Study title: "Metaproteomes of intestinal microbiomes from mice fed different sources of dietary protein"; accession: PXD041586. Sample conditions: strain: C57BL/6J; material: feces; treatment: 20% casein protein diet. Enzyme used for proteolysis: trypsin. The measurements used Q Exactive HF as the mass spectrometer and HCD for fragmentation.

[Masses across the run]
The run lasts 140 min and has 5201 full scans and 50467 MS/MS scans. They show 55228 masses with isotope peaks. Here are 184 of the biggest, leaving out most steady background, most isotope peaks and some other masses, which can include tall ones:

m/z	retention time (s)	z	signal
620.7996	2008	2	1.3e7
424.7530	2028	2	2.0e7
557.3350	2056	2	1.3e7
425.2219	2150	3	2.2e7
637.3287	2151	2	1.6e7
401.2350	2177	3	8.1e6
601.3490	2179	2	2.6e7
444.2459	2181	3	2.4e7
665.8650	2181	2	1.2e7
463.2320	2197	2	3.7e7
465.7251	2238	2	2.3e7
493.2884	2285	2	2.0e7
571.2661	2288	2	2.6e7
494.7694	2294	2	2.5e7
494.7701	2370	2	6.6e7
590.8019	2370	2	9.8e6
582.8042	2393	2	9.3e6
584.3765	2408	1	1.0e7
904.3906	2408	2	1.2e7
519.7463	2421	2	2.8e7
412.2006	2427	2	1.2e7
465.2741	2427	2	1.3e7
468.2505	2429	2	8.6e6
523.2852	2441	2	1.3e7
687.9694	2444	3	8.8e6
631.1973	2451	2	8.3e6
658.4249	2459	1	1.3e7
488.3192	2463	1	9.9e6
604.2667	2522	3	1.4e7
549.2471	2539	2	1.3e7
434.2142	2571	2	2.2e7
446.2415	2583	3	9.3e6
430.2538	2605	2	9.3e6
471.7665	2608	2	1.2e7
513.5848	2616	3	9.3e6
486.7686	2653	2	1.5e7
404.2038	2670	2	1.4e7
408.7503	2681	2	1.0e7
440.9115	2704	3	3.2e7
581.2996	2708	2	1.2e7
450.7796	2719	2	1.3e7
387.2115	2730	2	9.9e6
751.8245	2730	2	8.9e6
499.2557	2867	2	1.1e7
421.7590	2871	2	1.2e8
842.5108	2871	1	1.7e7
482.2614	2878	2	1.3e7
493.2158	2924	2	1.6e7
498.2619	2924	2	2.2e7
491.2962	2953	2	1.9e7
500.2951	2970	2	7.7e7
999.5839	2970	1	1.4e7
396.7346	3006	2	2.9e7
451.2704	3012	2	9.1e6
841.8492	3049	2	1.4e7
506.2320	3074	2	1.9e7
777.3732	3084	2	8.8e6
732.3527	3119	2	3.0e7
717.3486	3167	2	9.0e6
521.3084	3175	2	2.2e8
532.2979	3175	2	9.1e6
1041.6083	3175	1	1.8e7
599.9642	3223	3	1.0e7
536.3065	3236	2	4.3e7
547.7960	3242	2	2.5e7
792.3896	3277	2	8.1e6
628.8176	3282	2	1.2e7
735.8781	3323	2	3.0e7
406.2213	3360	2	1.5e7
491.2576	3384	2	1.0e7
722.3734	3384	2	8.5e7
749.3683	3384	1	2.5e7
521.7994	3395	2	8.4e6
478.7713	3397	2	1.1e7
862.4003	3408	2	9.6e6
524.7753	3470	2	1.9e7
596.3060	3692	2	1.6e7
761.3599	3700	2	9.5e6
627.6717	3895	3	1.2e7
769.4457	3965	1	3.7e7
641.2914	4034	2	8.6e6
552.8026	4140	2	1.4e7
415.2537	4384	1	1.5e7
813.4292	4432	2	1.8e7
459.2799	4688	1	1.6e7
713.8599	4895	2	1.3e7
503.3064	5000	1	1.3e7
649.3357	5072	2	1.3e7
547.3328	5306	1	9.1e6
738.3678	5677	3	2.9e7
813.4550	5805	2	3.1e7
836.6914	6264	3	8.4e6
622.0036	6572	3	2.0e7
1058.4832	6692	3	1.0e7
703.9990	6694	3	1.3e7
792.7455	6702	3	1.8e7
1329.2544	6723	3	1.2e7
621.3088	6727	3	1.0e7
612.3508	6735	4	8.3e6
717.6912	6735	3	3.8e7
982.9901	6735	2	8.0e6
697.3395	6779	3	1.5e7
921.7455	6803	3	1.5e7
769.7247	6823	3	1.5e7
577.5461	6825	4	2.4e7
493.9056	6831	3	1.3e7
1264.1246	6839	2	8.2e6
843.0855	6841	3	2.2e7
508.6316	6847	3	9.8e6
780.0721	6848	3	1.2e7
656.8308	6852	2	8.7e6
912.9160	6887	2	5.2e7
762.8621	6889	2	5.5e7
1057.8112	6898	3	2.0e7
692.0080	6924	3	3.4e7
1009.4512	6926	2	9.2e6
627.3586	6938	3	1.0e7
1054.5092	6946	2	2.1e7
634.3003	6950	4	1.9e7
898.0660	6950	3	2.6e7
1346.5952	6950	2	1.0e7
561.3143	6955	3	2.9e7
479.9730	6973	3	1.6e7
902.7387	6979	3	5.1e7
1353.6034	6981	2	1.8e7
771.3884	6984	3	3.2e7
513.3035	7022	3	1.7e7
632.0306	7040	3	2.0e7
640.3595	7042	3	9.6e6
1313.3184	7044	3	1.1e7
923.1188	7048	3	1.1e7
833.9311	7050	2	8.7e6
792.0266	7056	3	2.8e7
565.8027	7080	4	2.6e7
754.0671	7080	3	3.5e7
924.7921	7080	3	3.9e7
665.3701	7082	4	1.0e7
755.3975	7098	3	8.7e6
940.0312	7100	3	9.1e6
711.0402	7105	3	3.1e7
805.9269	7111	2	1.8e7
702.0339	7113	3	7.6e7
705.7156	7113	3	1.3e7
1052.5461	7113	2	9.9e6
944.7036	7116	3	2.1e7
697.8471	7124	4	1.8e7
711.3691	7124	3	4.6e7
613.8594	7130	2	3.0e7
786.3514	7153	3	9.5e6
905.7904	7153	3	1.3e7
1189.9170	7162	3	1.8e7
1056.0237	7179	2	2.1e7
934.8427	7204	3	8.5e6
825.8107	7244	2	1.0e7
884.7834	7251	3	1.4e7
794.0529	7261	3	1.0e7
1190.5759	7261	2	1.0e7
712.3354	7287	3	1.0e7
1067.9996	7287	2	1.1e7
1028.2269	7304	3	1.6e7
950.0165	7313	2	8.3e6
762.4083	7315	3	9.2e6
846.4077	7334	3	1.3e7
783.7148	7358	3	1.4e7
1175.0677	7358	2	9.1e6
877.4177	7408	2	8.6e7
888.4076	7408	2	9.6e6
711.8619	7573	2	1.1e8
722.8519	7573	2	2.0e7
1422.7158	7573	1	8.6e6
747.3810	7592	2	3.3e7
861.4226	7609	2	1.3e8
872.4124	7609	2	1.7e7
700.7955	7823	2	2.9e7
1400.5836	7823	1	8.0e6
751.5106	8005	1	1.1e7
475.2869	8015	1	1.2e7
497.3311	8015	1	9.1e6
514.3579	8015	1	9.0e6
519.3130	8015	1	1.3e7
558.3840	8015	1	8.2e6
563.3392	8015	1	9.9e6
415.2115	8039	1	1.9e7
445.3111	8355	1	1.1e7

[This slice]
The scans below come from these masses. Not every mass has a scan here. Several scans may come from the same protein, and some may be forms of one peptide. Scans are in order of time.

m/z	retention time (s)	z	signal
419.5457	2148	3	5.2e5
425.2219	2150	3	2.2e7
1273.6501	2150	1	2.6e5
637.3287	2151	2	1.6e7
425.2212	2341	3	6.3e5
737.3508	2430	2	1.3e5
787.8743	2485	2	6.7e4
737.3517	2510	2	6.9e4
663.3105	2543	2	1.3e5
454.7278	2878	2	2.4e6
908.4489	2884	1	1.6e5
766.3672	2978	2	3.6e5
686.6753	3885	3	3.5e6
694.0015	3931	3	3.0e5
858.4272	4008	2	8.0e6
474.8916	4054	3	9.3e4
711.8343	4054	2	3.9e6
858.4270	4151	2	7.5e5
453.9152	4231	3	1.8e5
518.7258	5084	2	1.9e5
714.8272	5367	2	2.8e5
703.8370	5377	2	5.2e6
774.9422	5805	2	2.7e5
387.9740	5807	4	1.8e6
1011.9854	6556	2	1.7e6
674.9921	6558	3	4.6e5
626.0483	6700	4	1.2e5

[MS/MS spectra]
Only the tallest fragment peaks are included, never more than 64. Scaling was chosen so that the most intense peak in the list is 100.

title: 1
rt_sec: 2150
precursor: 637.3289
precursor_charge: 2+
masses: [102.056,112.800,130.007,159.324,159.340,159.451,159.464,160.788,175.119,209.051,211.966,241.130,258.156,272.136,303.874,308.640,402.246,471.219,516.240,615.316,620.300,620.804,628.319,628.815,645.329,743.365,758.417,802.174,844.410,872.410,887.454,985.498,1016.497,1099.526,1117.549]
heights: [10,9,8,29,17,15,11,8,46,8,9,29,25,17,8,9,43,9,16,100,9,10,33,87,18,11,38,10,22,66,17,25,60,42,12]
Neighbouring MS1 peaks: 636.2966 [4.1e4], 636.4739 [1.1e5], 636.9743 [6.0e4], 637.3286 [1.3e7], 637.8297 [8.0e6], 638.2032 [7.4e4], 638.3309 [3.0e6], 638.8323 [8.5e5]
Peptide matches: {"TREEINELNR": "very high, 99%"}
Protein: Keratin, type II cuticular Hb6 (Krt86, P97861, Mus musculus) (or a close relative), a common contaminant
Assigned peaks:
| m/z | ion |
|---|---|
| 628.815 | prec-NH3 2+ |
| 872.410 | b7 |
| 1016.497 | y8 |
| 175.119 | y1 |
| 402.246 | y3 |
| 1099.526 | b9 |
| 758.417 | y6 |
| 628.319 | prec-H2O 2+ |
| 241.130 | b2-NH3 |
| 258.156 | b2 |
| 985.498 | b8 |
| 844.410 | a7 |
| 645.329 | y5 |
| 272.136 | y2-NH3 |
| 887.454 | y7 |
| 516.240 | b4 |
| 743.365 | b6 |
| 102.056 | Imm-E |
| 471.219 | int NELN |

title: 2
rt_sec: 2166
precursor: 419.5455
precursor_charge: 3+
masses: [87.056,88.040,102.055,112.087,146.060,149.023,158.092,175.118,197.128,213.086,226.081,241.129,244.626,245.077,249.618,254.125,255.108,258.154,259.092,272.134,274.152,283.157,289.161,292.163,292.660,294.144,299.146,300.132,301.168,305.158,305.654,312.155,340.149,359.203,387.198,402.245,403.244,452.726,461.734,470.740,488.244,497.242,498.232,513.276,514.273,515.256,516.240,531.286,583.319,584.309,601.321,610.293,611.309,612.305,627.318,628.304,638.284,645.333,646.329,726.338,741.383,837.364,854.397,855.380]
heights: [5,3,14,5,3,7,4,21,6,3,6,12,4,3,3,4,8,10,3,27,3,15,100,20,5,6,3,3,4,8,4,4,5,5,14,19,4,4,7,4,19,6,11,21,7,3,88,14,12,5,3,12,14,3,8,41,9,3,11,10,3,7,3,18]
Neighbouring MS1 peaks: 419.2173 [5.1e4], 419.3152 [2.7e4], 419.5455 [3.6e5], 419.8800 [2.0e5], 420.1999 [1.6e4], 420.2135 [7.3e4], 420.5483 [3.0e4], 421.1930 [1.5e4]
Peptide matches: unknown

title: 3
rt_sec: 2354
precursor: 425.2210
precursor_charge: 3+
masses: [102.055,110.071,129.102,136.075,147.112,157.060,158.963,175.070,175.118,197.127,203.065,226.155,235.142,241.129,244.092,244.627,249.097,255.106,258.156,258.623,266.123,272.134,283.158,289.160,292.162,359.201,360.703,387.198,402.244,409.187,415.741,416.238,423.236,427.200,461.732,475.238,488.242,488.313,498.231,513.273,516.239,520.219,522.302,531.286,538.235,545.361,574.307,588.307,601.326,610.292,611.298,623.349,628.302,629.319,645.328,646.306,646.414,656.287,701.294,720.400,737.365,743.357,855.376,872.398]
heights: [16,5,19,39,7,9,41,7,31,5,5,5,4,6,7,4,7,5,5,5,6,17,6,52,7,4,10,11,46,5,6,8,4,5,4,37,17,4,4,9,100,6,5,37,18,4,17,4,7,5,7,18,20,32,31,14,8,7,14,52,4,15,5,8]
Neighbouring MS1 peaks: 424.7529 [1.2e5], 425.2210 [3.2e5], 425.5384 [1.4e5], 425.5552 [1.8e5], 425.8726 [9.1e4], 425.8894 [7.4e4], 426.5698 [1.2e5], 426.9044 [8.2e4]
The same neutral mass as scan 1, in a different charge state, but 3 min later. Recurring here: scan 1's b2, b4, b7, y1, y3 and y5.
Peptide matches: {"TREEINELNR": "very high, 99%"}
Protein: Keratin, type II cuticular Hb6 (Krt86, P97861, Mus musculus) (or a close relative), a common contaminant
Assigned peaks:
| m/z | ion |
|---|---|
| 516.239 | b4 |
| 289.160 | y2 |
| 402.244 | y3 |
| 531.286 | y4 |
| 629.319 | b5 |
| 645.328 | y5 |
| 175.118 | y1 |
| 628.302 | y5-NH3 |
| 488.242 | a4 |
| 272.134 | y2-NH3 |
| 102.055 | Imm-E |
| 387.198 | b3 |
| 513.273 | y4-H2O |
| 872.398 | b7 |
| 601.326 | a5 |
| 244.092 | int NE |
| 241.129 | b2-NH3 |
| 258.156 | b2 |
| 258.623 | b4 2+ |
| 855.376 | b7-NH3 |
| 359.201 | a3 |
| 498.231 | b4-H2O |

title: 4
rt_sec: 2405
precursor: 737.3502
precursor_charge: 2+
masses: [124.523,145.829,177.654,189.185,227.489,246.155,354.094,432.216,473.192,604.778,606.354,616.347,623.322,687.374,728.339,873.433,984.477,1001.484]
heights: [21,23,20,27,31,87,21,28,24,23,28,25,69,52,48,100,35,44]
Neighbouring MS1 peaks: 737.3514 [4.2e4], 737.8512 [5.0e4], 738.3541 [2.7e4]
Peptide matches: {"QSEQQGEAALADAR": "high, 90%"}
Protein: Keratin, type II cuticular Hb6 (Krt86, P97861, Mus musculus) (or a close relative), a common contaminant
Assigned peaks:
| m/z | ion |
|---|---|
| 873.433 | y9 |
| 246.155 | y2 |
| 687.374 | y7 |
| 728.339 | prec-H2O 2+ |
| 1001.484 | y10 |
| 984.477 | y10-NH3 |
| 432.216 | y4 |
| 616.347 | y6 |
| 473.192 | b4 |

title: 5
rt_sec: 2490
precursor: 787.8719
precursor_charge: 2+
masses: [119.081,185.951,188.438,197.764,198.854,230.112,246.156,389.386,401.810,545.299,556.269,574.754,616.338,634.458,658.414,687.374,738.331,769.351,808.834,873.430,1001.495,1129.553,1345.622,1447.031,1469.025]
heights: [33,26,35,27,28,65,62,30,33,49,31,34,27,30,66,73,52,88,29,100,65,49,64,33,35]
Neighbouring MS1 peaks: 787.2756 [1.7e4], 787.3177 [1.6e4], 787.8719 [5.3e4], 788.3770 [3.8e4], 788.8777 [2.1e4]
Relative to scan 4, the neutral mass is about 101.04 Da heavier. Shared peaks include that scan's y2, y6, y7, y9 and y10.
Peptide matches: {"TQSEQQGEAALADAR": "very high, 99%"}
Protein: Keratin, type II cuticular Hb6 (Krt86, P97861, Mus musculus) (or a close relative), a common contaminant
Assigned peaks:
| m/z | ion |
|---|---|
| 873.430 | y9 |
| 687.374 | y7 |
| 230.112 | b2 |
| 1001.495 | y10 |
| 1345.622 | y13 |
| 246.156 | y2 |
| 545.299 | y5 |
| 1129.553 | y11 |
| 556.269 | y11-H2O 2+ |
| 616.338 | y6 |

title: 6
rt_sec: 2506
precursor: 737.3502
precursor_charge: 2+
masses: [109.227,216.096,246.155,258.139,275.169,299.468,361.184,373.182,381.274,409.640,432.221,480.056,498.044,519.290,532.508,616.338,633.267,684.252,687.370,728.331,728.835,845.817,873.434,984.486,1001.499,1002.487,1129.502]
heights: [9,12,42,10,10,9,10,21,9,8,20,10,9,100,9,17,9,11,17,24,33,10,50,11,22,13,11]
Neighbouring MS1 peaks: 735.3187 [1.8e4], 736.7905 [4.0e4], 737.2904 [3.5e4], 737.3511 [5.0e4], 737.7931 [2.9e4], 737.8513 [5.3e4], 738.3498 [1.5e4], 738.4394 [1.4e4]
Same precursor as scan 4, but 2 min later. Recurring here: that scan's y2, y4, y6, y7, y9 and y10.
Peptide matches: {"QSEQQGEAALADAR": "very high, 99%"}
Protein: Keratin, type II cuticular Hb6 (Krt86, P97861, Mus musculus) (or a close relative), a common contaminant
Assigned peaks:
| m/z | ion |
|---|---|
| 873.434 | y9 |
| 246.155 | y2 |
| 728.835 | prec-NH3 2+ |
| 728.331 | prec-H2O 2+ |
| 1001.499 | y10 |
| 432.221 | y4 |
| 616.338 | y6 |
| 687.370 | y7 |
| 216.096 | b2 |
| 984.486 | y10-NH3 |
| 361.184 | y3 |

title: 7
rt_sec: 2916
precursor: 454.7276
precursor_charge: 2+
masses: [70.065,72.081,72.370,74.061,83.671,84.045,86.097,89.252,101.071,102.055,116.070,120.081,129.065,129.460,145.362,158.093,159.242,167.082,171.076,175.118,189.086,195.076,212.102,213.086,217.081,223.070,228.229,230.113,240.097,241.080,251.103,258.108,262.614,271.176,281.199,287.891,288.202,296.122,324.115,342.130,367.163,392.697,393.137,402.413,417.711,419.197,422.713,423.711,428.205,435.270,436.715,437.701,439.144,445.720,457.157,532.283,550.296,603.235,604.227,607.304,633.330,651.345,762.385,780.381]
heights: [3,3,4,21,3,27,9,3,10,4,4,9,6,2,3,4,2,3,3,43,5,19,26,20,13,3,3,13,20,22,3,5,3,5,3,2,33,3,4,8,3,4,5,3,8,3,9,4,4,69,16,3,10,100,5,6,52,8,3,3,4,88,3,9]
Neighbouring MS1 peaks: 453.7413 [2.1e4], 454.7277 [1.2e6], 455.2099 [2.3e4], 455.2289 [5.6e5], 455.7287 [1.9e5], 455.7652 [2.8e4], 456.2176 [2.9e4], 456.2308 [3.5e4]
Peptide matches: {"QETDFLR": "very high, 99%"}
Protein: Keratin, type II cuticular Hb6 (Krt86, P97861, Mus musculus) (or a close relative), a common contaminant
Assigned peaks:
| m/z | ion |
|---|---|
| 445.720 | prec-H2O 2+ |
| 651.345 | y5 |
| 435.270 | y3 |
| 550.296 | y4 |
| 175.118 | y1 |
| 288.202 | y2 |
| 84.045 | Imm-E-H2O |
| 241.080 | b2-NH3 |
| 74.061 | Imm-T |
| 240.097 | b2-H2O |
| 230.113 | a2 |
| 217.081 | int TD |
| 101.071 | a1 |
| 780.381 | y6 |
| 86.097 | Imm-L/I |
| 120.081 | Imm-F |
| 342.130 | b3-NH3 |
| 603.235 | b5-H2O |
| 532.283 | y4-H2O |
| 258.108 | b2 |
| 457.157 | b4-NH3 |
| 189.086 | int TD-CO |
| 271.176 | y2-NH3 |
| 102.055 | Imm-E |
| 633.330 | y5-H2O |
| 158.093 | y1-NH3 |
| 604.227 | b5-NH3 |

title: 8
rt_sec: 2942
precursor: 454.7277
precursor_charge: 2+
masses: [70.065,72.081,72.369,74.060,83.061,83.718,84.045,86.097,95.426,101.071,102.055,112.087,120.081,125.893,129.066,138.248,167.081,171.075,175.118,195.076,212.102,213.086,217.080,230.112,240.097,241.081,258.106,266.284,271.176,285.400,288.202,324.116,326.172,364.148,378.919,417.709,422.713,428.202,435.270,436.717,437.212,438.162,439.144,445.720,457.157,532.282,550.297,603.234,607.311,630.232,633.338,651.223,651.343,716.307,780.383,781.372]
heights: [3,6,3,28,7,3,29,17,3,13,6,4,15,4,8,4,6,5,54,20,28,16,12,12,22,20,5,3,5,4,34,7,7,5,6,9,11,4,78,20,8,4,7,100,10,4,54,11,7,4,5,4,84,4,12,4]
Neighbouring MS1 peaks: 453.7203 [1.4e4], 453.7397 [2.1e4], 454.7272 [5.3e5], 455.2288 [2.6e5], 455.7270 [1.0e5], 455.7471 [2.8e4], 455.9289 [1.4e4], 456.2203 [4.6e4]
Same precursor as scan 7 and at about the same time. Shared peaks include that scan's b2, y1, y2, y3, y4, y5 and y6.
Peptide matches: {"QETDFLR": "very high, 99%"}
Protein: Keratin, type II cuticular Hb6 (Krt86, P97861, Mus musculus) (or a close relative), a common contaminant
Assigned peaks:
| m/z | ion |
|---|---|
| 445.720 | prec-H2O 2+ |
| 651.343 | y5 |
| 435.270 | y3 |
| 550.297 | y4 |
| 175.118 | y1 |
| 288.202 | y2 |
| 84.045 | Imm-E-H2O |
| 74.060 | Imm-T |
| 240.097 | b2-H2O |
| 241.081 | b2-NH3 |
| 86.097 | Imm-L/I |
| 120.081 | Imm-F |
| 101.071 | a1 |
| 780.383 | y6 |
| 230.112 | a2 |
| 217.080 | int TD |
| 603.234 | b5-H2O |
| 457.157 | b4-NH3 |
| 326.172 | y5 2+ |
| 102.055 | Imm-E |
| 271.176 | y2-NH3 |
| 258.106 | b2 |
| 633.338 | y5-H2O |
| 364.148 | int TDF |
| 112.087 | Imm-R-NH3 |
| 532.282 | y4-H2O |

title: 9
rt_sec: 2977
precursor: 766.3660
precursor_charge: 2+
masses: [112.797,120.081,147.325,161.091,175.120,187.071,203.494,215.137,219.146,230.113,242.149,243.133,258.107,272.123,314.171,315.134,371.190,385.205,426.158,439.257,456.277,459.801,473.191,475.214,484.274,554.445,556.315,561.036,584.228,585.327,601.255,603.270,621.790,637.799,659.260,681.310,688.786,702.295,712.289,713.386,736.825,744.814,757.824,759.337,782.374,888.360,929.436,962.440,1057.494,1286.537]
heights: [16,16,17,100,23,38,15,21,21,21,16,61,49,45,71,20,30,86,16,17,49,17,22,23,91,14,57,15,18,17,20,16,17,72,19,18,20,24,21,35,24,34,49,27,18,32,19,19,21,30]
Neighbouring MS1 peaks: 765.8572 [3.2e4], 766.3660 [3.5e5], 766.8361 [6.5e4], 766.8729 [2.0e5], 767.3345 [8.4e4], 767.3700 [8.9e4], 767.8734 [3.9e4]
Peptide matches: {"LEAAVTQSEQQGEAA": "very high, 99%"}
Protein: Keratin, type II cuticular Hb6 (Krt86, P97861, Mus musculus) (or a close relative), a common contaminant
Assigned peaks:
| m/z | ion |
|---|---|
| 161.091 | y2 |
| 484.274 | b5 |
| 385.205 | b4 |
| 314.171 | b3 |
| 243.133 | b2 |
| 456.277 | a5 |
| 258.107 | int GEA |
| 272.123 | y3-H2O |
| 713.386 | b7 |
| 371.190 | int EAAV |
| 475.214 | y5 |
| 215.137 | a2 |
| 585.327 | b6 |
| 603.270 | y6 |
| 242.149 | int AAV |

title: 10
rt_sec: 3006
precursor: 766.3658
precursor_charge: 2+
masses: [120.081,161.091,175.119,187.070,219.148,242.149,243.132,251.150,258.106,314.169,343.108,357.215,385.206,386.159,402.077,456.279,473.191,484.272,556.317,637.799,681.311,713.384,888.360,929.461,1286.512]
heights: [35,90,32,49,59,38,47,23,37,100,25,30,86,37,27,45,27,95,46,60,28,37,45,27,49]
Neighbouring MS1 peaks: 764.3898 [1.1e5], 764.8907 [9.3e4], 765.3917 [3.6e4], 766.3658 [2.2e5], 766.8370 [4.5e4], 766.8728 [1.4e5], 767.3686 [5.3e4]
The same precursor as scan 9 and at about the same time. Shared peaks include that scan's b2, b3, b4, b5, b7 and y2.
Peptide matches: {"LEAAVTQSEQQGEAA": "very high, 99%"}
Protein: Keratin, type II cuticular Hb6 (Krt86, P97861, Mus musculus) (or a close relative), a common contaminant
Assigned peaks:
| m/z | ion |
|---|---|
| 314.169 | b3 |
| 484.272 | b5 |
| 161.091 | y2 |
| 385.206 | b4 |
| 187.070 | int GE |
| 243.132 | b2 |
| 456.279 | a5 |
| 242.149 | int AAV |
| 713.384 | b7 |
| 258.106 | int EQ |
| 929.461 | b9 |

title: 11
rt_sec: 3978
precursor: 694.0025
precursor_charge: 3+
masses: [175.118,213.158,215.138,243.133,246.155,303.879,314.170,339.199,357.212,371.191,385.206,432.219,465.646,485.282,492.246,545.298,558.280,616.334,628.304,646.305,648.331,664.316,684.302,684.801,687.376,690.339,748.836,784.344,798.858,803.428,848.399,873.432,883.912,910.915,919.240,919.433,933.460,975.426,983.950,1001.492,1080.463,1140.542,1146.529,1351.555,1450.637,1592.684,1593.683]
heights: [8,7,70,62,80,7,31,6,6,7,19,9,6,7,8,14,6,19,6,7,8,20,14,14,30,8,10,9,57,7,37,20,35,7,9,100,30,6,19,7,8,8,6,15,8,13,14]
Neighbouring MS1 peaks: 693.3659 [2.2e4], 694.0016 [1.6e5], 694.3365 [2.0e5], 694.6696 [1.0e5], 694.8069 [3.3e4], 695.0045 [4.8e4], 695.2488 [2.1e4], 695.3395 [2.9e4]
Against scan 5, this peptide measures about 505.26 Da heavier. Recurring here: that scan's y2, y5, y6, y7, y9 and y10.
Peptide matches: {"LEAAVTQSEQQGEAALADAR with a sodium ion in place of a proton (+21.982 Da); the site is not settled": "high, 90%"}
Protein: Keratin, type II cuticular Hb6 (Krt86, P97861, Mus musculus) (or a close relative), a common contaminant
Assigned peaks:
| m/z | ion |
|---|---|
| 919.433 | y18 2+ |
| 246.155 | y2 |
| 215.138 | a2 |
| 243.133 | b2 |
| 798.858 | y15 2+ |
| 848.399 | y16 2+ |
| 883.912 | y17 2+ |
| 314.170 | b3 |
| 687.376 | y7 |
| 873.432 | y9 |
| 616.334 | y6 |
| 385.206 | b4 |
| 983.950 | y19 2+ |
| 545.298 | y5 |
| 684.801 | y13 2+ 13C |
| 684.302 | y13 2+ |
| 432.219 | y4 |
| 492.246 | y10-H2O 2+ |
| 175.118 | y1 |
| 371.191 | int EAAV |
| 1001.492 | y10 |
| 910.915 | y18-NH3 2+ |
| 975.426 | y19-NH3 2+ |
| 357.212 | a4 |

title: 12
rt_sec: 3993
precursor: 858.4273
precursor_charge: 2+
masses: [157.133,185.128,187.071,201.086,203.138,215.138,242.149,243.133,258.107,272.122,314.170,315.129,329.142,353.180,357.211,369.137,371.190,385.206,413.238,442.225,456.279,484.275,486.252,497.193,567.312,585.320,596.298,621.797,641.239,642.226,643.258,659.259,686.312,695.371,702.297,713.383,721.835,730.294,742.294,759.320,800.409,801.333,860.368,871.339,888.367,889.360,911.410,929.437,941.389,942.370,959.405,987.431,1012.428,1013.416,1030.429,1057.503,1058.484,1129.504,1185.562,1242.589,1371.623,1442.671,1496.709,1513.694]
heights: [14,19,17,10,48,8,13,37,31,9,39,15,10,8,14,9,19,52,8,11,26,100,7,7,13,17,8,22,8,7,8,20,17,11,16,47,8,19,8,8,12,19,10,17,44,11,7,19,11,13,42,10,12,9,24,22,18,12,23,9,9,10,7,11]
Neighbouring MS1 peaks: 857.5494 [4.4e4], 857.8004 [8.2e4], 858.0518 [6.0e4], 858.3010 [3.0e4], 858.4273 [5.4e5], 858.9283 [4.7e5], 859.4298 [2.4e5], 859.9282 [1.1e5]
Against scan 9, the neutral mass is about 184.12 Da heavier. Recurring here: that scan's b2, b3, b4, b5, b6 and b7.
Peptide matches: {"LEAAVTQSEQQGEAALA": "very high, 99%"}
Protein: Keratin, type II cuticular Hb6 (Krt86, P97861, Mus musculus) (or a close relative), a common contaminant
Assigned peaks:
| m/z | ion |
|---|---|
| 484.275 | b5 |
| 385.206 | b4 |
| 203.138 | y2 |
| 713.383 | b7 |
| 314.170 | b3 |
| 243.133 | b2 |
| 258.107 | int EQ |
| 456.279 | a5 |
| 1185.562 | b11 |
| 1057.503 | b10 |
| 371.190 | int EAAV |
| 929.437 | b9 |
| 185.128 | y2-H2O |
| 187.071 | int GE |
| 585.320 | b6 |
| 315.129 | int QGE |
| 357.211 | a4 |
| 242.149 | int AAV |
| 567.312 | b6-H2O |
| 800.409 | b8 |
| 1513.694 | b15 |
| 695.371 | b7-H2O |
| 329.142 | int GEAA |
| 1442.671 | b14 |
| 201.086 | int EA |
| 1242.589 | b12 |
| 1371.623 | b13 |
| 272.122 | int EAA |
| 215.138 | a2 |

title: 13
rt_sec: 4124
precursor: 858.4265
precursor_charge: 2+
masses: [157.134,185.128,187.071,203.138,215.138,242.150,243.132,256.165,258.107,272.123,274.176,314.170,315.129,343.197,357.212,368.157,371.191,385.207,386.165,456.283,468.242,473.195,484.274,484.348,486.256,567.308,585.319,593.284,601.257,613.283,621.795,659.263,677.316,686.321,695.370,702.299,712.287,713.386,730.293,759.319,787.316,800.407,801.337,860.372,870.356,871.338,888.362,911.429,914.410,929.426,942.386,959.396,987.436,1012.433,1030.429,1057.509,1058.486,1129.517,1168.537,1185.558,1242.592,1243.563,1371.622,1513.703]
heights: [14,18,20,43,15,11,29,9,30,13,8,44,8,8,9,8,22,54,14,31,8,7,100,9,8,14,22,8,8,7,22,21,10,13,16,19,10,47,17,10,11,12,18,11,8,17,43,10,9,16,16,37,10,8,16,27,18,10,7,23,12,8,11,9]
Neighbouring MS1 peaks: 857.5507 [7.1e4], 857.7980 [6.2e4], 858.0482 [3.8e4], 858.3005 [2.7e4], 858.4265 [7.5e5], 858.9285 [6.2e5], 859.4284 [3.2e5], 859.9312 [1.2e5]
The same precursor as scan 12, but 2 min later. Shared peaks include scan 12's b7, b8, b10, b11, b12, b13, b15 and y2.
Peptide matches: {"LEAAVTQSEQQGEAALA": "very high, 99%"}
Protein: Keratin, type II cuticular Hb6 (Krt86, P97861, Mus musculus) (or a close relative), a common contaminant
Assigned peaks:
| m/z | ion |
|---|---|
| 484.274 | b5 |
| 385.207 | b4 |
| 713.386 | b7 |
| 314.170 | b3 |
| 203.138 | y2 |
| 258.107 | int EQ |
| 243.132 | b2 |
| 1057.509 | b10 |
| 1185.558 | b11 |
| 371.191 | int EAAV |
| 585.319 | b6 |
| 187.071 | int GE |
| 185.128 | y2-H2O |
| 695.370 | b7-H2O |
| 215.138 | a2 |
| 567.308 | b6-H2O |
| 386.165 | int EQQ |
| 272.123 | int EAA |
| 1242.592 | b12 |
| 800.407 | b8 |
| 1371.622 | b13 |
| 242.150 | int AAV |
| 911.429 | b9-H2O |
| 256.165 | y3-H2O |
| 1513.703 | b15 |
| 357.212 | a4 |
| 274.176 | y3 |
| 368.157 | int EQQ-H2O |
| 343.197 | int AAVT |
| 315.129 | int QGE |
| 1168.537 | b11-NH3 |
| 473.195 | int QSEQ |

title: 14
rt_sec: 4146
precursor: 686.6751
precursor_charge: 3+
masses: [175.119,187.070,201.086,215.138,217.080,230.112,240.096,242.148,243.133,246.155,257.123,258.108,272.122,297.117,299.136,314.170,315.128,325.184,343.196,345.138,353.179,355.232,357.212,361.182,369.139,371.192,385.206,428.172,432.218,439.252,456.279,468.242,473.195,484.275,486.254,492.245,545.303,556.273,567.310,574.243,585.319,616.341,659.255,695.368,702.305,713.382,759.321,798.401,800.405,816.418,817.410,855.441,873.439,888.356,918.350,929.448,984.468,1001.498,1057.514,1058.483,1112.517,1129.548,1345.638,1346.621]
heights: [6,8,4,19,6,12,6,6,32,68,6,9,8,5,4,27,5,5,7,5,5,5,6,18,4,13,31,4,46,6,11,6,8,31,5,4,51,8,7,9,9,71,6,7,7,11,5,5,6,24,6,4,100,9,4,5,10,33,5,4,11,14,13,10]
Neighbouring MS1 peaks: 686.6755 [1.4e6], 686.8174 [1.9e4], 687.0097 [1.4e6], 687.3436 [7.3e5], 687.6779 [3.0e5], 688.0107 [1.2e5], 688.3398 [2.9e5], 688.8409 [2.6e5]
Compared with scan 11, the neutral mass is about 21.98 Da lighter. Shared peaks include that scan's b4, y1, y2, y4, y5, y6, y9 and y10.
Peptide matches: {"LEAAVTQSEQQGEAALADAR": "very high, 99%"}
Protein: Keratin, type II cuticular Hb6 (Krt86, P97861, Mus musculus) (or a close relative), a common contaminant
Assigned peaks:
| m/z | ion |
|---|---|
| 873.439 | y9 |
| 616.341 | y6 |
| 246.155 | y2 |
| 545.303 | y5 |
| 432.218 | y4 |
| 1001.498 | y10 |
| 243.133 | b2 |
| 484.275 | b5 |
| 385.206 | b4 |
| 314.170 | b3 |
| 816.418 | y8 |
| 215.138 | a2 |
| 361.182 | y3 |
| 1129.548 | y11 |
| 371.192 | int EAAV |
| 1345.638 | y13 |
| 230.112 | int TQ |
| 713.382 | b7 |
| 456.279 | a5 |
| 984.468 | y10-NH3 |
| 258.108 | int EQ |
| 585.319 | b6 |
| 187.070 | int GE |
| 473.195 | int QSEQ |
| 556.273 | y11-H2O 2+ |
| 272.122 | int EAA |
| 343.196 | int AAVT |
| 567.310 | b6-H2O |
| 695.368 | b7-H2O |
| 240.096 | int EQ-H2O |
| 800.405 | b8 |
| 257.123 | int QQ |
| 242.148 | int AAV |
| 357.212 | a4 |
| 217.080 | int SE |
| 175.119 | y1 |
| 297.117 | int QGE-H2O |
| 929.448 | b9 |
| 315.128 | int QGE |
| 1057.514 | b10 |
| 798.401 | y8-H2O |
| 345.138 | int QSE |
| 492.245 | y10-H2O 2+ |
| 201.086 | int EA |

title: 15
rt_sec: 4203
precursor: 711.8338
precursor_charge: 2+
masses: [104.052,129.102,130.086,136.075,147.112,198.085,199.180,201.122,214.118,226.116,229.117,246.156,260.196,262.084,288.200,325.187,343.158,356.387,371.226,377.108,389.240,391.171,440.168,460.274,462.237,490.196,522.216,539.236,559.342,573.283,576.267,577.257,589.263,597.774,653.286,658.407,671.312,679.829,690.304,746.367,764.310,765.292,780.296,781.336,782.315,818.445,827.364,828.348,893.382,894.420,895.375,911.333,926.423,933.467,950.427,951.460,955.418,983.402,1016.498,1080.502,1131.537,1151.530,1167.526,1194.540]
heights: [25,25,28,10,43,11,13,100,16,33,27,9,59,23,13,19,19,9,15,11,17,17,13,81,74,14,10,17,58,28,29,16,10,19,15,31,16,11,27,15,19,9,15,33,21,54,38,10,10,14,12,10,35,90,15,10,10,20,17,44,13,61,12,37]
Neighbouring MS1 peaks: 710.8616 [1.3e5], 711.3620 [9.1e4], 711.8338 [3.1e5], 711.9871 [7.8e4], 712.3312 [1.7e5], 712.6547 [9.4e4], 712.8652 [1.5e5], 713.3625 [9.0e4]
Peptide matches: {"DLNM[+15.9949]DC[+57.0215]VVAEIK": "very high, 99%"}
Protein: Keratin, type II cuticular Hb6 (Krt86, P97861, Mus musculus) (or a close relative), a common contaminant
Assigned peaks:
| m/z | ion |
|---|---|
| 201.122 | a2 |
| 933.467 | y8 |
| 460.274 | y4 |
| 260.196 | y2 |
| 559.342 | y5 |
| 818.445 | y7 |
| 1080.502 | y9 |
| 147.112 | y1 |
| 1194.540 | y10 |
| 658.407 | y6 |
| 130.086 | y1-NH3 |
| 229.117 | b2 |
| 104.052 | Imm-M |
| 129.102 | y1-H2O |
| 262.084 | int NM[+15.9949] |
| 343.158 | b3 |
| 597.774 | y10 2+ |
| 1016.498 | y9-CH4SO |
| 389.240 | y3 |
| 371.226 | y3-H2O |
| 490.196 | b4 |
| 377.108 | int NM[+15.9949]D |
| 679.829 | prec-CH4SO 2+ |
| 589.263 | y10-NH3 2+ |

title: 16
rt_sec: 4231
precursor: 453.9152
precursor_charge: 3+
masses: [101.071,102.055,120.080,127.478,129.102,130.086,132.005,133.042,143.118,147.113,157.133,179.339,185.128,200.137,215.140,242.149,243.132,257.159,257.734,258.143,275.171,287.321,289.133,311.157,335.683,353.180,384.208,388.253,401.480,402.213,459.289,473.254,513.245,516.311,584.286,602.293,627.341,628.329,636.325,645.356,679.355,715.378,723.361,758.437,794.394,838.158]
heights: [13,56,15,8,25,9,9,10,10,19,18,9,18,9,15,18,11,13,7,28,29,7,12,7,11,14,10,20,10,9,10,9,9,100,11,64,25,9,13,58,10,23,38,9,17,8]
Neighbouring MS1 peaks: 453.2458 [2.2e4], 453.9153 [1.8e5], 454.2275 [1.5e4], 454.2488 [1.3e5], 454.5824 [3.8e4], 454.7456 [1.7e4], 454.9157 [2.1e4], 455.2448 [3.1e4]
Peptide matches: {"C[+57.0215]KLAELEGALQK": "very high, 99%"}
Protein: Keratin, type II cuticular Hb6 (Krt86, P97861, Mus musculus) (or a close relative), a common contaminant
Assigned peaks:
| m/z | ion |
|---|---|
| 516.311 | y5 |
| 602.293 | b5 |
| 645.356 | y6 |
| 102.055 | Imm-E |
| 275.171 | y2 |
| 258.143 | y2-NH3 |
| 627.341 | y6-H2O |
| 129.102 | y1-H2O |
| 715.378 | b6 |
| 388.253 | y3 |
| 147.113 | y1 |
| 157.133 | int LA-CO |
| 242.149 | int LQ |
| 185.128 | int LA |
| 215.140 | int EL-CO |
| 101.071 | Imm-Q |
| 257.159 | y2-H2O |
| 289.133 | b2 |
| 584.286 | b5-H2O |
| 243.132 | int EL |
| 459.289 | y4 |
| 133.042 | a1 |
| 384.208 | b3-H2O |
| 473.254 | b4 |
| 130.086 | y1-NH3 |
| 628.329 | y6-NH3 |
| 402.213 | b3 |
| 758.437 | y7 |

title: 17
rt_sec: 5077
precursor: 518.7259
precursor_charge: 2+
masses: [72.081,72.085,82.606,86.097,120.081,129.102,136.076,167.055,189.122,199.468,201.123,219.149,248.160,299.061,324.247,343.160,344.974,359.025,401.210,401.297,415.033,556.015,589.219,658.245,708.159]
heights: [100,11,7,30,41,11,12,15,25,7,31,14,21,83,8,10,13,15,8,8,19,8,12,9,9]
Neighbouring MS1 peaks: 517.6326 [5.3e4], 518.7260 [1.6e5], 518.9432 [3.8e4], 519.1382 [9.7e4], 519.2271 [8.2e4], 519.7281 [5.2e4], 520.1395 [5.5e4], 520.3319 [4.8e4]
Peptide matches: {"DLNMDC[+57.0215]VVA": "low, 50%"}
Protein: Keratin, type II cuticular Hb6 (Krt86, P97861, Mus musculus) (or a close relative), a common contaminant, if the peptide is right
Assigned peaks:
| m/z | ion |
|---|---|
| 72.081 | Imm-V |
| 201.123 | a2 |
| 86.097 | Imm-L/I |
| 189.122 | y2 |
| 589.219 | b5 |
| 343.160 | b3 |

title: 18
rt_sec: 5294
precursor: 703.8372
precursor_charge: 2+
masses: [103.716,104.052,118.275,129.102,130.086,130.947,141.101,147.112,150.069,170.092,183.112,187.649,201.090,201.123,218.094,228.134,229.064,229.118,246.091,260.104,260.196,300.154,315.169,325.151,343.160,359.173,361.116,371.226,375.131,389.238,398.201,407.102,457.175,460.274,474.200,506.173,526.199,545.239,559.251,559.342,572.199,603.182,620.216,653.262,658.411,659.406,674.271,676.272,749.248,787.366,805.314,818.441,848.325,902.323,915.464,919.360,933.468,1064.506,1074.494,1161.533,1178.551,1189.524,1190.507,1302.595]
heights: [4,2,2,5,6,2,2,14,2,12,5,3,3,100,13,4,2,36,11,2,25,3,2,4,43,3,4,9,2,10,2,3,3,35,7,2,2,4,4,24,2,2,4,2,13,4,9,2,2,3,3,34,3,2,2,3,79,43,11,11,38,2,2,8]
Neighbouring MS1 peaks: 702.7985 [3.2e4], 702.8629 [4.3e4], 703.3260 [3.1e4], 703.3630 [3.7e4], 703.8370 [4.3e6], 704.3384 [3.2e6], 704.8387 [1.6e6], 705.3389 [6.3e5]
Relative to scan 15, the neutral mass is about 15.99 Da lighter. Recurring here: that scan's y1, y2, y3, y4, y5, y6, y7 and y8. Shifted by that mass: that scan's b4 to 474.200, y9 to 1064.506, y10 to 1178.551.
Peptide matches: {"DLNMDC[+57.0215]VVAEIK": "very high, 99%"}
Protein: Keratin, type II cuticular Hb6 (Krt86, P97861, Mus musculus) (or a close relative), a common contaminant
Assigned peaks:
| m/z | ion |
|---|---|
| 201.123 | a2 |
| 933.468 | y8 |
| 343.160 | b3 |
| 1064.506 | y9 |
| 1178.551 | y10 |
| 229.118 | b2 |
| 460.274 | y4 |
| 818.441 | y7 |
| 260.196 | y2 |
| 559.342 | y5 |
| 147.112 | y1 |
| 658.411 | y6 |
| 218.094 | int NM-CO |
| 1161.533 | y10-NH3 |
| 246.091 | int NM |
| 389.238 | y3 |
| 371.226 | y3-H2O |
| 474.200 | b4 |
| 130.086 | y1-NH3 |
| 129.102 | y1-H2O |
| 325.151 | b3-H2O |
| 361.116 | int NMD |
| 228.134 | int LN |
| 359.173 | int LNM |
| 457.175 | b4-NH3 |
| 300.154 | int VAE |
| 848.325 | b7 |
| 407.102 | int MDC[+57.0215] |
| 315.169 | a3 |
| 506.173 | int MDC[+57.0215]V |
| 915.464 | y8-H2O |
| 104.052 | Imm-M |
| 260.104 | int C[+57.0215]V |
| 375.131 | int DC[+57.0215]V |
| 572.199 | b5-NH3 |

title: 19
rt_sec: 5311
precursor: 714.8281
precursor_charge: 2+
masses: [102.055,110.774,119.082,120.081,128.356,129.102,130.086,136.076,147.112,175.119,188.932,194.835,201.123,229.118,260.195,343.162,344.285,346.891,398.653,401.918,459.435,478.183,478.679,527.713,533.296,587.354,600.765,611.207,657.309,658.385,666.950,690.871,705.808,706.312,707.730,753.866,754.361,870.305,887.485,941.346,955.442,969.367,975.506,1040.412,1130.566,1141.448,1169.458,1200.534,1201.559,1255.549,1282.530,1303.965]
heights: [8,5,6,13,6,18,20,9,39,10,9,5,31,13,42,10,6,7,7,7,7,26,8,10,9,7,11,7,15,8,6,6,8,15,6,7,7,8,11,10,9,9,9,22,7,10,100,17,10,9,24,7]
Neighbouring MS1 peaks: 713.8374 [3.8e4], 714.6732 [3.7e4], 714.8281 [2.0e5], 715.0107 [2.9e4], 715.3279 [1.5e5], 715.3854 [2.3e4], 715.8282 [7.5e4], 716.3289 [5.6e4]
Compared with scan 18, the neutral mass is about 21.98 Da heavier. Recurring here: that scan's b2, b3, y1 and y2. Shifted by that mass: that scan's b7 to 870.305, y8 to 955.442, y10 to 1200.534.
Peptide matches: {"DLNMDC[+57.0215]VVAEIK, carrying a sodium ion in place of a proton (+21.982 Da) at an undetermined site": "high, 90%"}
Protein: Keratin, type II cuticular Hb6 (Krt86, P97861, Mus musculus) (or a close relative), a common contaminant
Assigned peaks:
| m/z | ion |
|---|---|
| 1169.458 | b10 |
| 260.195 | y2 |
| 147.112 | y1 |
| 201.123 | a2 |
| 1282.530 | b11 |
| 1040.412 | b9 |
| 130.086 | y1-NH3 |
| 129.102 | y1-H2O |
| 1200.534 | y10 |
| 706.312 | prec-NH3 2+ |
| 657.309 | y11 2+ |
| 229.118 | b2 |
| 600.765 | y10 2+ |
| 343.162 | b3 |
| 969.367 | b8 |
| 955.442 | y8 |
| 705.808 | prec-H2O 2+ |
| 870.305 | b7 |
| 102.055 | Imm-E |
| 611.207 | b5 |

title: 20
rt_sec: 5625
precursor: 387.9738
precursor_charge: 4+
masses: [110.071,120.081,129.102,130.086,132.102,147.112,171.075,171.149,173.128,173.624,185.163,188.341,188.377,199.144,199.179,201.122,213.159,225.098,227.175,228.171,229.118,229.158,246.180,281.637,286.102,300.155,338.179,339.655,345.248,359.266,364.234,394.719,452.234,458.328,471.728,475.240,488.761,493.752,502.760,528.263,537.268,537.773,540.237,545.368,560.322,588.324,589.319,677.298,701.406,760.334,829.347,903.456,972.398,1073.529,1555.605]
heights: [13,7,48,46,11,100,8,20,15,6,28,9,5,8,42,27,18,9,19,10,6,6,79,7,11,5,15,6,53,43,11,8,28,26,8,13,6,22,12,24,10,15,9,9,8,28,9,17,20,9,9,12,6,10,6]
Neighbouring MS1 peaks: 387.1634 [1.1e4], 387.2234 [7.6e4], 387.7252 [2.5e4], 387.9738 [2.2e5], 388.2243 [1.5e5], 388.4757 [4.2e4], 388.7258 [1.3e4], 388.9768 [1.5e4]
Peptide matches: {"ILHSHISDTSIVVK": "moderate, 75%", "ILHSHISDTSVIVK": "very low, 20%"}
Protein: Keratin, type II cuticular Hb6 (Krt86, P97861, Mus musculus) (or a close relative), a common contaminant, if the peptide is right
Assigned peaks for the leading candidate:
| m/z | ion |
|---|---|
| 147.112 | y1 |
| 246.180 | y2 |
| 345.248 | y3 |
| 129.102 | y1-H2O |
| 130.086 | y1-NH3 |
| 199.179 | a2 |
| 588.324 | b5 |
| 185.163 | int IV-CO |
| 452.234 | b8 2+ |
| 201.122 | int IS |
| 458.328 | y4 |
| 493.752 | b9-H2O 2+ |
| 701.406 | b6 |
| 171.149 | int VV-CO |
| 227.175 | b2 |
| 213.159 | int IV |
| 338.179 | int LHS |
| 173.128 | y3 2+ |
| 110.071 | Imm-H |
| 475.240 | int LHSH |
| 502.760 | b9 2+ |
| 903.456 | b8 |
| 364.234 | b3 |
| 537.268 | b10-H2O 2+ |
| 228.171 | y2-H2O |
| 1073.529 | b10-H2O |
| 545.368 | y5 |
| 225.098 | int HS |
| 394.719 | b7 2+ |
| 199.144 | int VV |
| 229.158 | y2-NH3 |

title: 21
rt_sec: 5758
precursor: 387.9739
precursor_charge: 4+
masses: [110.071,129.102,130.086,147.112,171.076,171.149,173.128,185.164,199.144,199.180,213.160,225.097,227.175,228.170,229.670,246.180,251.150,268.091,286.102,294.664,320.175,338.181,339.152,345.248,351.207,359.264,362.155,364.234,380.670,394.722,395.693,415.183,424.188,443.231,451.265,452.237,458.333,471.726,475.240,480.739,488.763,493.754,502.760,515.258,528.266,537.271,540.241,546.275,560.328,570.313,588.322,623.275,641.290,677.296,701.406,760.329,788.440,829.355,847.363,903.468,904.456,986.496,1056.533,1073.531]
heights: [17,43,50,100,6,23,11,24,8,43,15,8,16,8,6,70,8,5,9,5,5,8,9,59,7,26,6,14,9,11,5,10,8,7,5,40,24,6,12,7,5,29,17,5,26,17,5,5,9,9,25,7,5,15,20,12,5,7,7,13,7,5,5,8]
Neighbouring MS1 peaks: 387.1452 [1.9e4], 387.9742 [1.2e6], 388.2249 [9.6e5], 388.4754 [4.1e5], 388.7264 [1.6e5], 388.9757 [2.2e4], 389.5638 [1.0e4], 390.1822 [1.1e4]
Peptide matches: {"ILHSHISDTSIVVK": "moderate, 70%", "ILHSHISDTSVIVK": "very low, 30%"}
Protein: Keratin, type II cuticular Hb6 (Krt86, P97861, Mus musculus) (or a close relative), a common contaminant, if the peptide is right
Assigned peaks for the leading candidate:
| m/z | ion |
|---|---|
| 147.112 | y1 |
| 246.180 | y2 |
| 345.248 | y3 |
| 130.086 | y1-NH3 |
| 199.180 | a2 |
| 129.102 | y1-H2O |
| 452.237 | b8 2+ |
| 493.754 | b9-H2O 2+ |
| 588.322 | b5 |
| 458.333 | y4 |
| 185.164 | int IV-CO |
| 171.149 | int VV-CO |
| 701.406 | b6 |
| 537.271 | b10-H2O 2+ |
| 502.760 | b9 2+ |
| 110.071 | Imm-H |
| 227.175 | b2 |
| 213.160 | int IV |
| 364.234 | b3 |
| 903.468 | b8 |
| 475.240 | int LHSH |
| 394.722 | b7 2+ |
| 173.128 | y3 2+ |
| 560.328 | a5 |
| 570.313 | b5-H2O |
| 199.144 | int VV |
| 225.097 | int HS |
| 338.181 | int LHS |
| 228.170 | y2-H2O |
| 1073.531 | b10-H2O |
| 251.150 | int LH |
| 443.231 | b8-H2O 2+ |
| 351.207 | b6 2+ |
| 362.155 | int HSH |
| 229.670 | y4 2+ |
| 294.664 | b5 2+ |
| 451.265 | b4 |
| 546.275 | b10 2+ |
| 986.496 | b9-H2O |
| 788.440 | b7 |

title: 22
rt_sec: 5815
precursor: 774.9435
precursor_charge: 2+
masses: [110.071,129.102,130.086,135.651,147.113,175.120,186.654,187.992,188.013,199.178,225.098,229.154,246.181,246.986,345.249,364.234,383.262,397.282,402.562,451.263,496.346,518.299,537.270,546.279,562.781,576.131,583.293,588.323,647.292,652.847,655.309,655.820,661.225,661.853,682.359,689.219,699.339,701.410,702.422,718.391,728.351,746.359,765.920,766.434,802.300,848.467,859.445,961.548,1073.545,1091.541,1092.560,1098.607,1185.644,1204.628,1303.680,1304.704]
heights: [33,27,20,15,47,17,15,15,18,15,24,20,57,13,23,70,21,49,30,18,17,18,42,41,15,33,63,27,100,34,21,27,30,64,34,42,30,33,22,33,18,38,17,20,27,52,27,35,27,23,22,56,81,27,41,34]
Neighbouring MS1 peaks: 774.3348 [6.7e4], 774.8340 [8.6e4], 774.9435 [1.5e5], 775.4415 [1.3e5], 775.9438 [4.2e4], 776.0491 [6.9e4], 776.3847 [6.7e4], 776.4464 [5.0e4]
Peptide matches: {"ILHSHISDTSIVVK": "very high, 98%"}
Protein: Keratin, type II cuticular Hb6 (Krt86, P97861, Mus musculus) (or a close relative), a common contaminant
Assigned peaks:
| m/z | ion |
|---|---|
| 1185.644 | y11 |
| 364.234 | b3 |
| 661.853 | y12 2+ |
| 246.181 | y2 |
| 1098.607 | y10 |
| 848.467 | y8 |
| 147.113 | y1 |
| 537.270 | b10-H2O 2+ |
| 1303.680 | b12 |
| 546.279 | b10 2+ |
| 961.548 | y9 |
| 652.847 | y12-H2O 2+ |
| 1304.704 | y12-H2O |
| 110.071 | Imm-H |
| 718.391 | y13 2+ |
| 701.410 | b6 |
| 129.102 | y1-H2O |
| 588.323 | b5 |
| 1204.628 | b11 |
| 1073.545 | b10-H2O |
| 225.098 | int HS |
| 345.249 | y3 |
| 1091.541 | b10 |
| 766.434 | prec-NH3 2+ |
| 229.154 | y2-NH3 |
| 130.086 | y1-NH3 |
| 451.263 | b4 |
| 199.178 | a2 |

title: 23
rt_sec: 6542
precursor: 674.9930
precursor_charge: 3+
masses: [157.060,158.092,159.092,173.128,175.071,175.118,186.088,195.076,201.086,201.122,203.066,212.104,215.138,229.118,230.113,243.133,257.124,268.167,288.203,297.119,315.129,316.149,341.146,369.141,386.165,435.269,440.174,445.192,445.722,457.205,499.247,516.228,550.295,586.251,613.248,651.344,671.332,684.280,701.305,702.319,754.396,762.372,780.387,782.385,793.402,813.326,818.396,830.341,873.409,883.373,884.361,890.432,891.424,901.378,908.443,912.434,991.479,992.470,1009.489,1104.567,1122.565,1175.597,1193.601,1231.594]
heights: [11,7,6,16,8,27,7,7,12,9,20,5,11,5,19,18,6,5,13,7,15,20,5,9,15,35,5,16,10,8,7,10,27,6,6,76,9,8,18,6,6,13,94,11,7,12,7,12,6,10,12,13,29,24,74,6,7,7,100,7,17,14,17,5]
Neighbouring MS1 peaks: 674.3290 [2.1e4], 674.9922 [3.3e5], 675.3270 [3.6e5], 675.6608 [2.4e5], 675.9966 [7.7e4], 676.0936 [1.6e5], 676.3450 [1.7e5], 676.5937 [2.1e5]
Against scan 8, the neutral mass is about 1114.52 Da heavier. The peaks in common include scan 8's y1, y2, y3, y4, y5 and y6.
Peptide matches: {"SDLEANAEALTQETDFLR": "very high, 99%"}
Protein: Keratin, type II cuticular Hb6 (Krt86, P97861, Mus musculus) (or a close relative), a common contaminant
Assigned peaks:
| m/z | ion |
|---|---|
| 1009.489 | y8 |
| 780.387 | y6 |
| 651.344 | y5 |
| 908.443 | y7 |
| 435.269 | y3 |
| 891.424 | y7-NH3 |
| 550.295 | y4 |
| 175.118 | y1 |
| 901.378 | b9 |
| 316.149 | b3 |
| 203.066 | b2 |
| 230.113 | int TQ |
| 243.133 | int LE |
| 701.305 | b7 |
| 1193.601 | y10 |
| 1122.565 | y9 |
| 445.192 | b4 |
| 386.165 | int EANA |
| 315.129 | int EAN |
| 1175.597 | y10-H2O |
| 288.203 | y2 |
| 890.432 | y7-H2O |
| 762.372 | y6-H2O |
| 830.341 | b8 |
| 201.086 | int EA |
| 884.361 | b9-NH3 |
| 813.326 | b8-NH3 |
| 215.138 | int LT |
| 516.228 | b5 |
| 883.373 | b9-H2O |
| 445.722 | y7-H2O 2+ |
| 201.122 | int DL-CO |
| 175.071 | a2 |
| 684.280 | b7-NH3 |
| 1104.567 | y9-H2O |
| 992.470 | y8-NH3 |
| 991.479 | y8-H2O |
| 186.088 | int AN |
| 158.092 | y1-NH3 |
| 297.119 | int EAN-H2O |
| 257.124 | int ANA |
| 613.248 | b6-NH3 |
| 229.118 | int DL |
| 212.104 | int TQ-H2O |

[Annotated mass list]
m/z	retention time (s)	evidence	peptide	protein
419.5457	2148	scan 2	unknown	-
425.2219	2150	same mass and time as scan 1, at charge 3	TREEINELNR	Krt86 (or a close relative), a contaminant
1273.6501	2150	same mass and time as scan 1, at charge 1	TREEINELNR	Krt86 (or a close relative), a contaminant
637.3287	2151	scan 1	TREEINELNR	Krt86 (or a close relative), a contaminant
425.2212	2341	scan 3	TREEINELNR	Krt86 (or a close relative), a contaminant
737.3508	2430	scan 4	QSEQQGEAALADAR	Krt86 (or a close relative), a contaminant
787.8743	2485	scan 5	TQSEQQGEAALADAR	Krt86 (or a close relative), a contaminant
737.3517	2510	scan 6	QSEQQGEAALADAR	Krt86 (or a close relative), a contaminant
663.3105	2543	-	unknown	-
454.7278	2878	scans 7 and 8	QETDFLR	Krt86 (or a close relative), a contaminant
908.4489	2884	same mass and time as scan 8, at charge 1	QETDFLR	Krt86 (or a close relative), a contaminant
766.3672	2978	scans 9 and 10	LEAAVTQSEQQGEAA	Krt86 (or a close relative), a contaminant
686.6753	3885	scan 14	LEAAVTQSEQQGEAALADAR	Krt86 (or a close relative), a contaminant
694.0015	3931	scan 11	LEAAVTQSEQQGEAALADAR + a sodium ion in place of a proton (+21.982 Da) (site open)	Krt86 (or a close relative), a contaminant
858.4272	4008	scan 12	LEAAVTQSEQQGEAALA	Krt86 (or a close relative), a contaminant
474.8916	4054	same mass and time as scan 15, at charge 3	DLNM[+15.9949]DC[+57.0215]VVAEIK	Krt86 (or a close relative), a contaminant
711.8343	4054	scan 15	DLNM[+15.9949]DC[+57.0215]VVAEIK	Krt86 (or a close relative), a contaminant
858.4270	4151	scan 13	LEAAVTQSEQQGEAALA	Krt86 (or a close relative), a contaminant
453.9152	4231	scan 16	C[+57.0215]KLAELEGALQK	Krt86 (or a close relative), a contaminant
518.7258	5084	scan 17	DLNMDC[+57.0215]VVA (uncertain)	Krt86 (or a close relative), a contaminant, if the peptide is right
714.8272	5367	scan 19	DLNMDC[+57.0215]VVAEIK plus a sodium ion in place of a proton (+21.982 Da), site not determined	Krt86 (or a close relative), a contaminant
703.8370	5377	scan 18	DLNMDC[+57.0215]VVAEIK	Krt86 (or a close relative), a contaminant
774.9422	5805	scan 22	ILHSHISDTSIVVK	Krt86 (or a close relative), a contaminant
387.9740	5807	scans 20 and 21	ILHSHISDTSIVVK (uncertain)	Krt86 (or a close relative), a contaminant, if the peptide is right
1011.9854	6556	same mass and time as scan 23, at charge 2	SDLEANAEALTQETDFLR	Krt86 (or a close relative), a contaminant
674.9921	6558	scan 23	SDLEANAEALTQETDFLR	Krt86 (or a close relative), a contaminant
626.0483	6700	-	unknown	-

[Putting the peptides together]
- Scans 1, 3, 4, 5, 6, 7, 8, 9, 10, 11, 12, 13, 14, 15, 16, 18, 19, 22 and 23: 11 peptides of Keratin, type II cuticular Hb6 (Krt86, P97861, Mus musculus), a common contaminant. These scans cover residues 223-240, 249-262, 268-279, 318-327 and 346-377 of its 486 residues. Each could also come from a close relative. Scans 17, 20 and 21 may belong here too.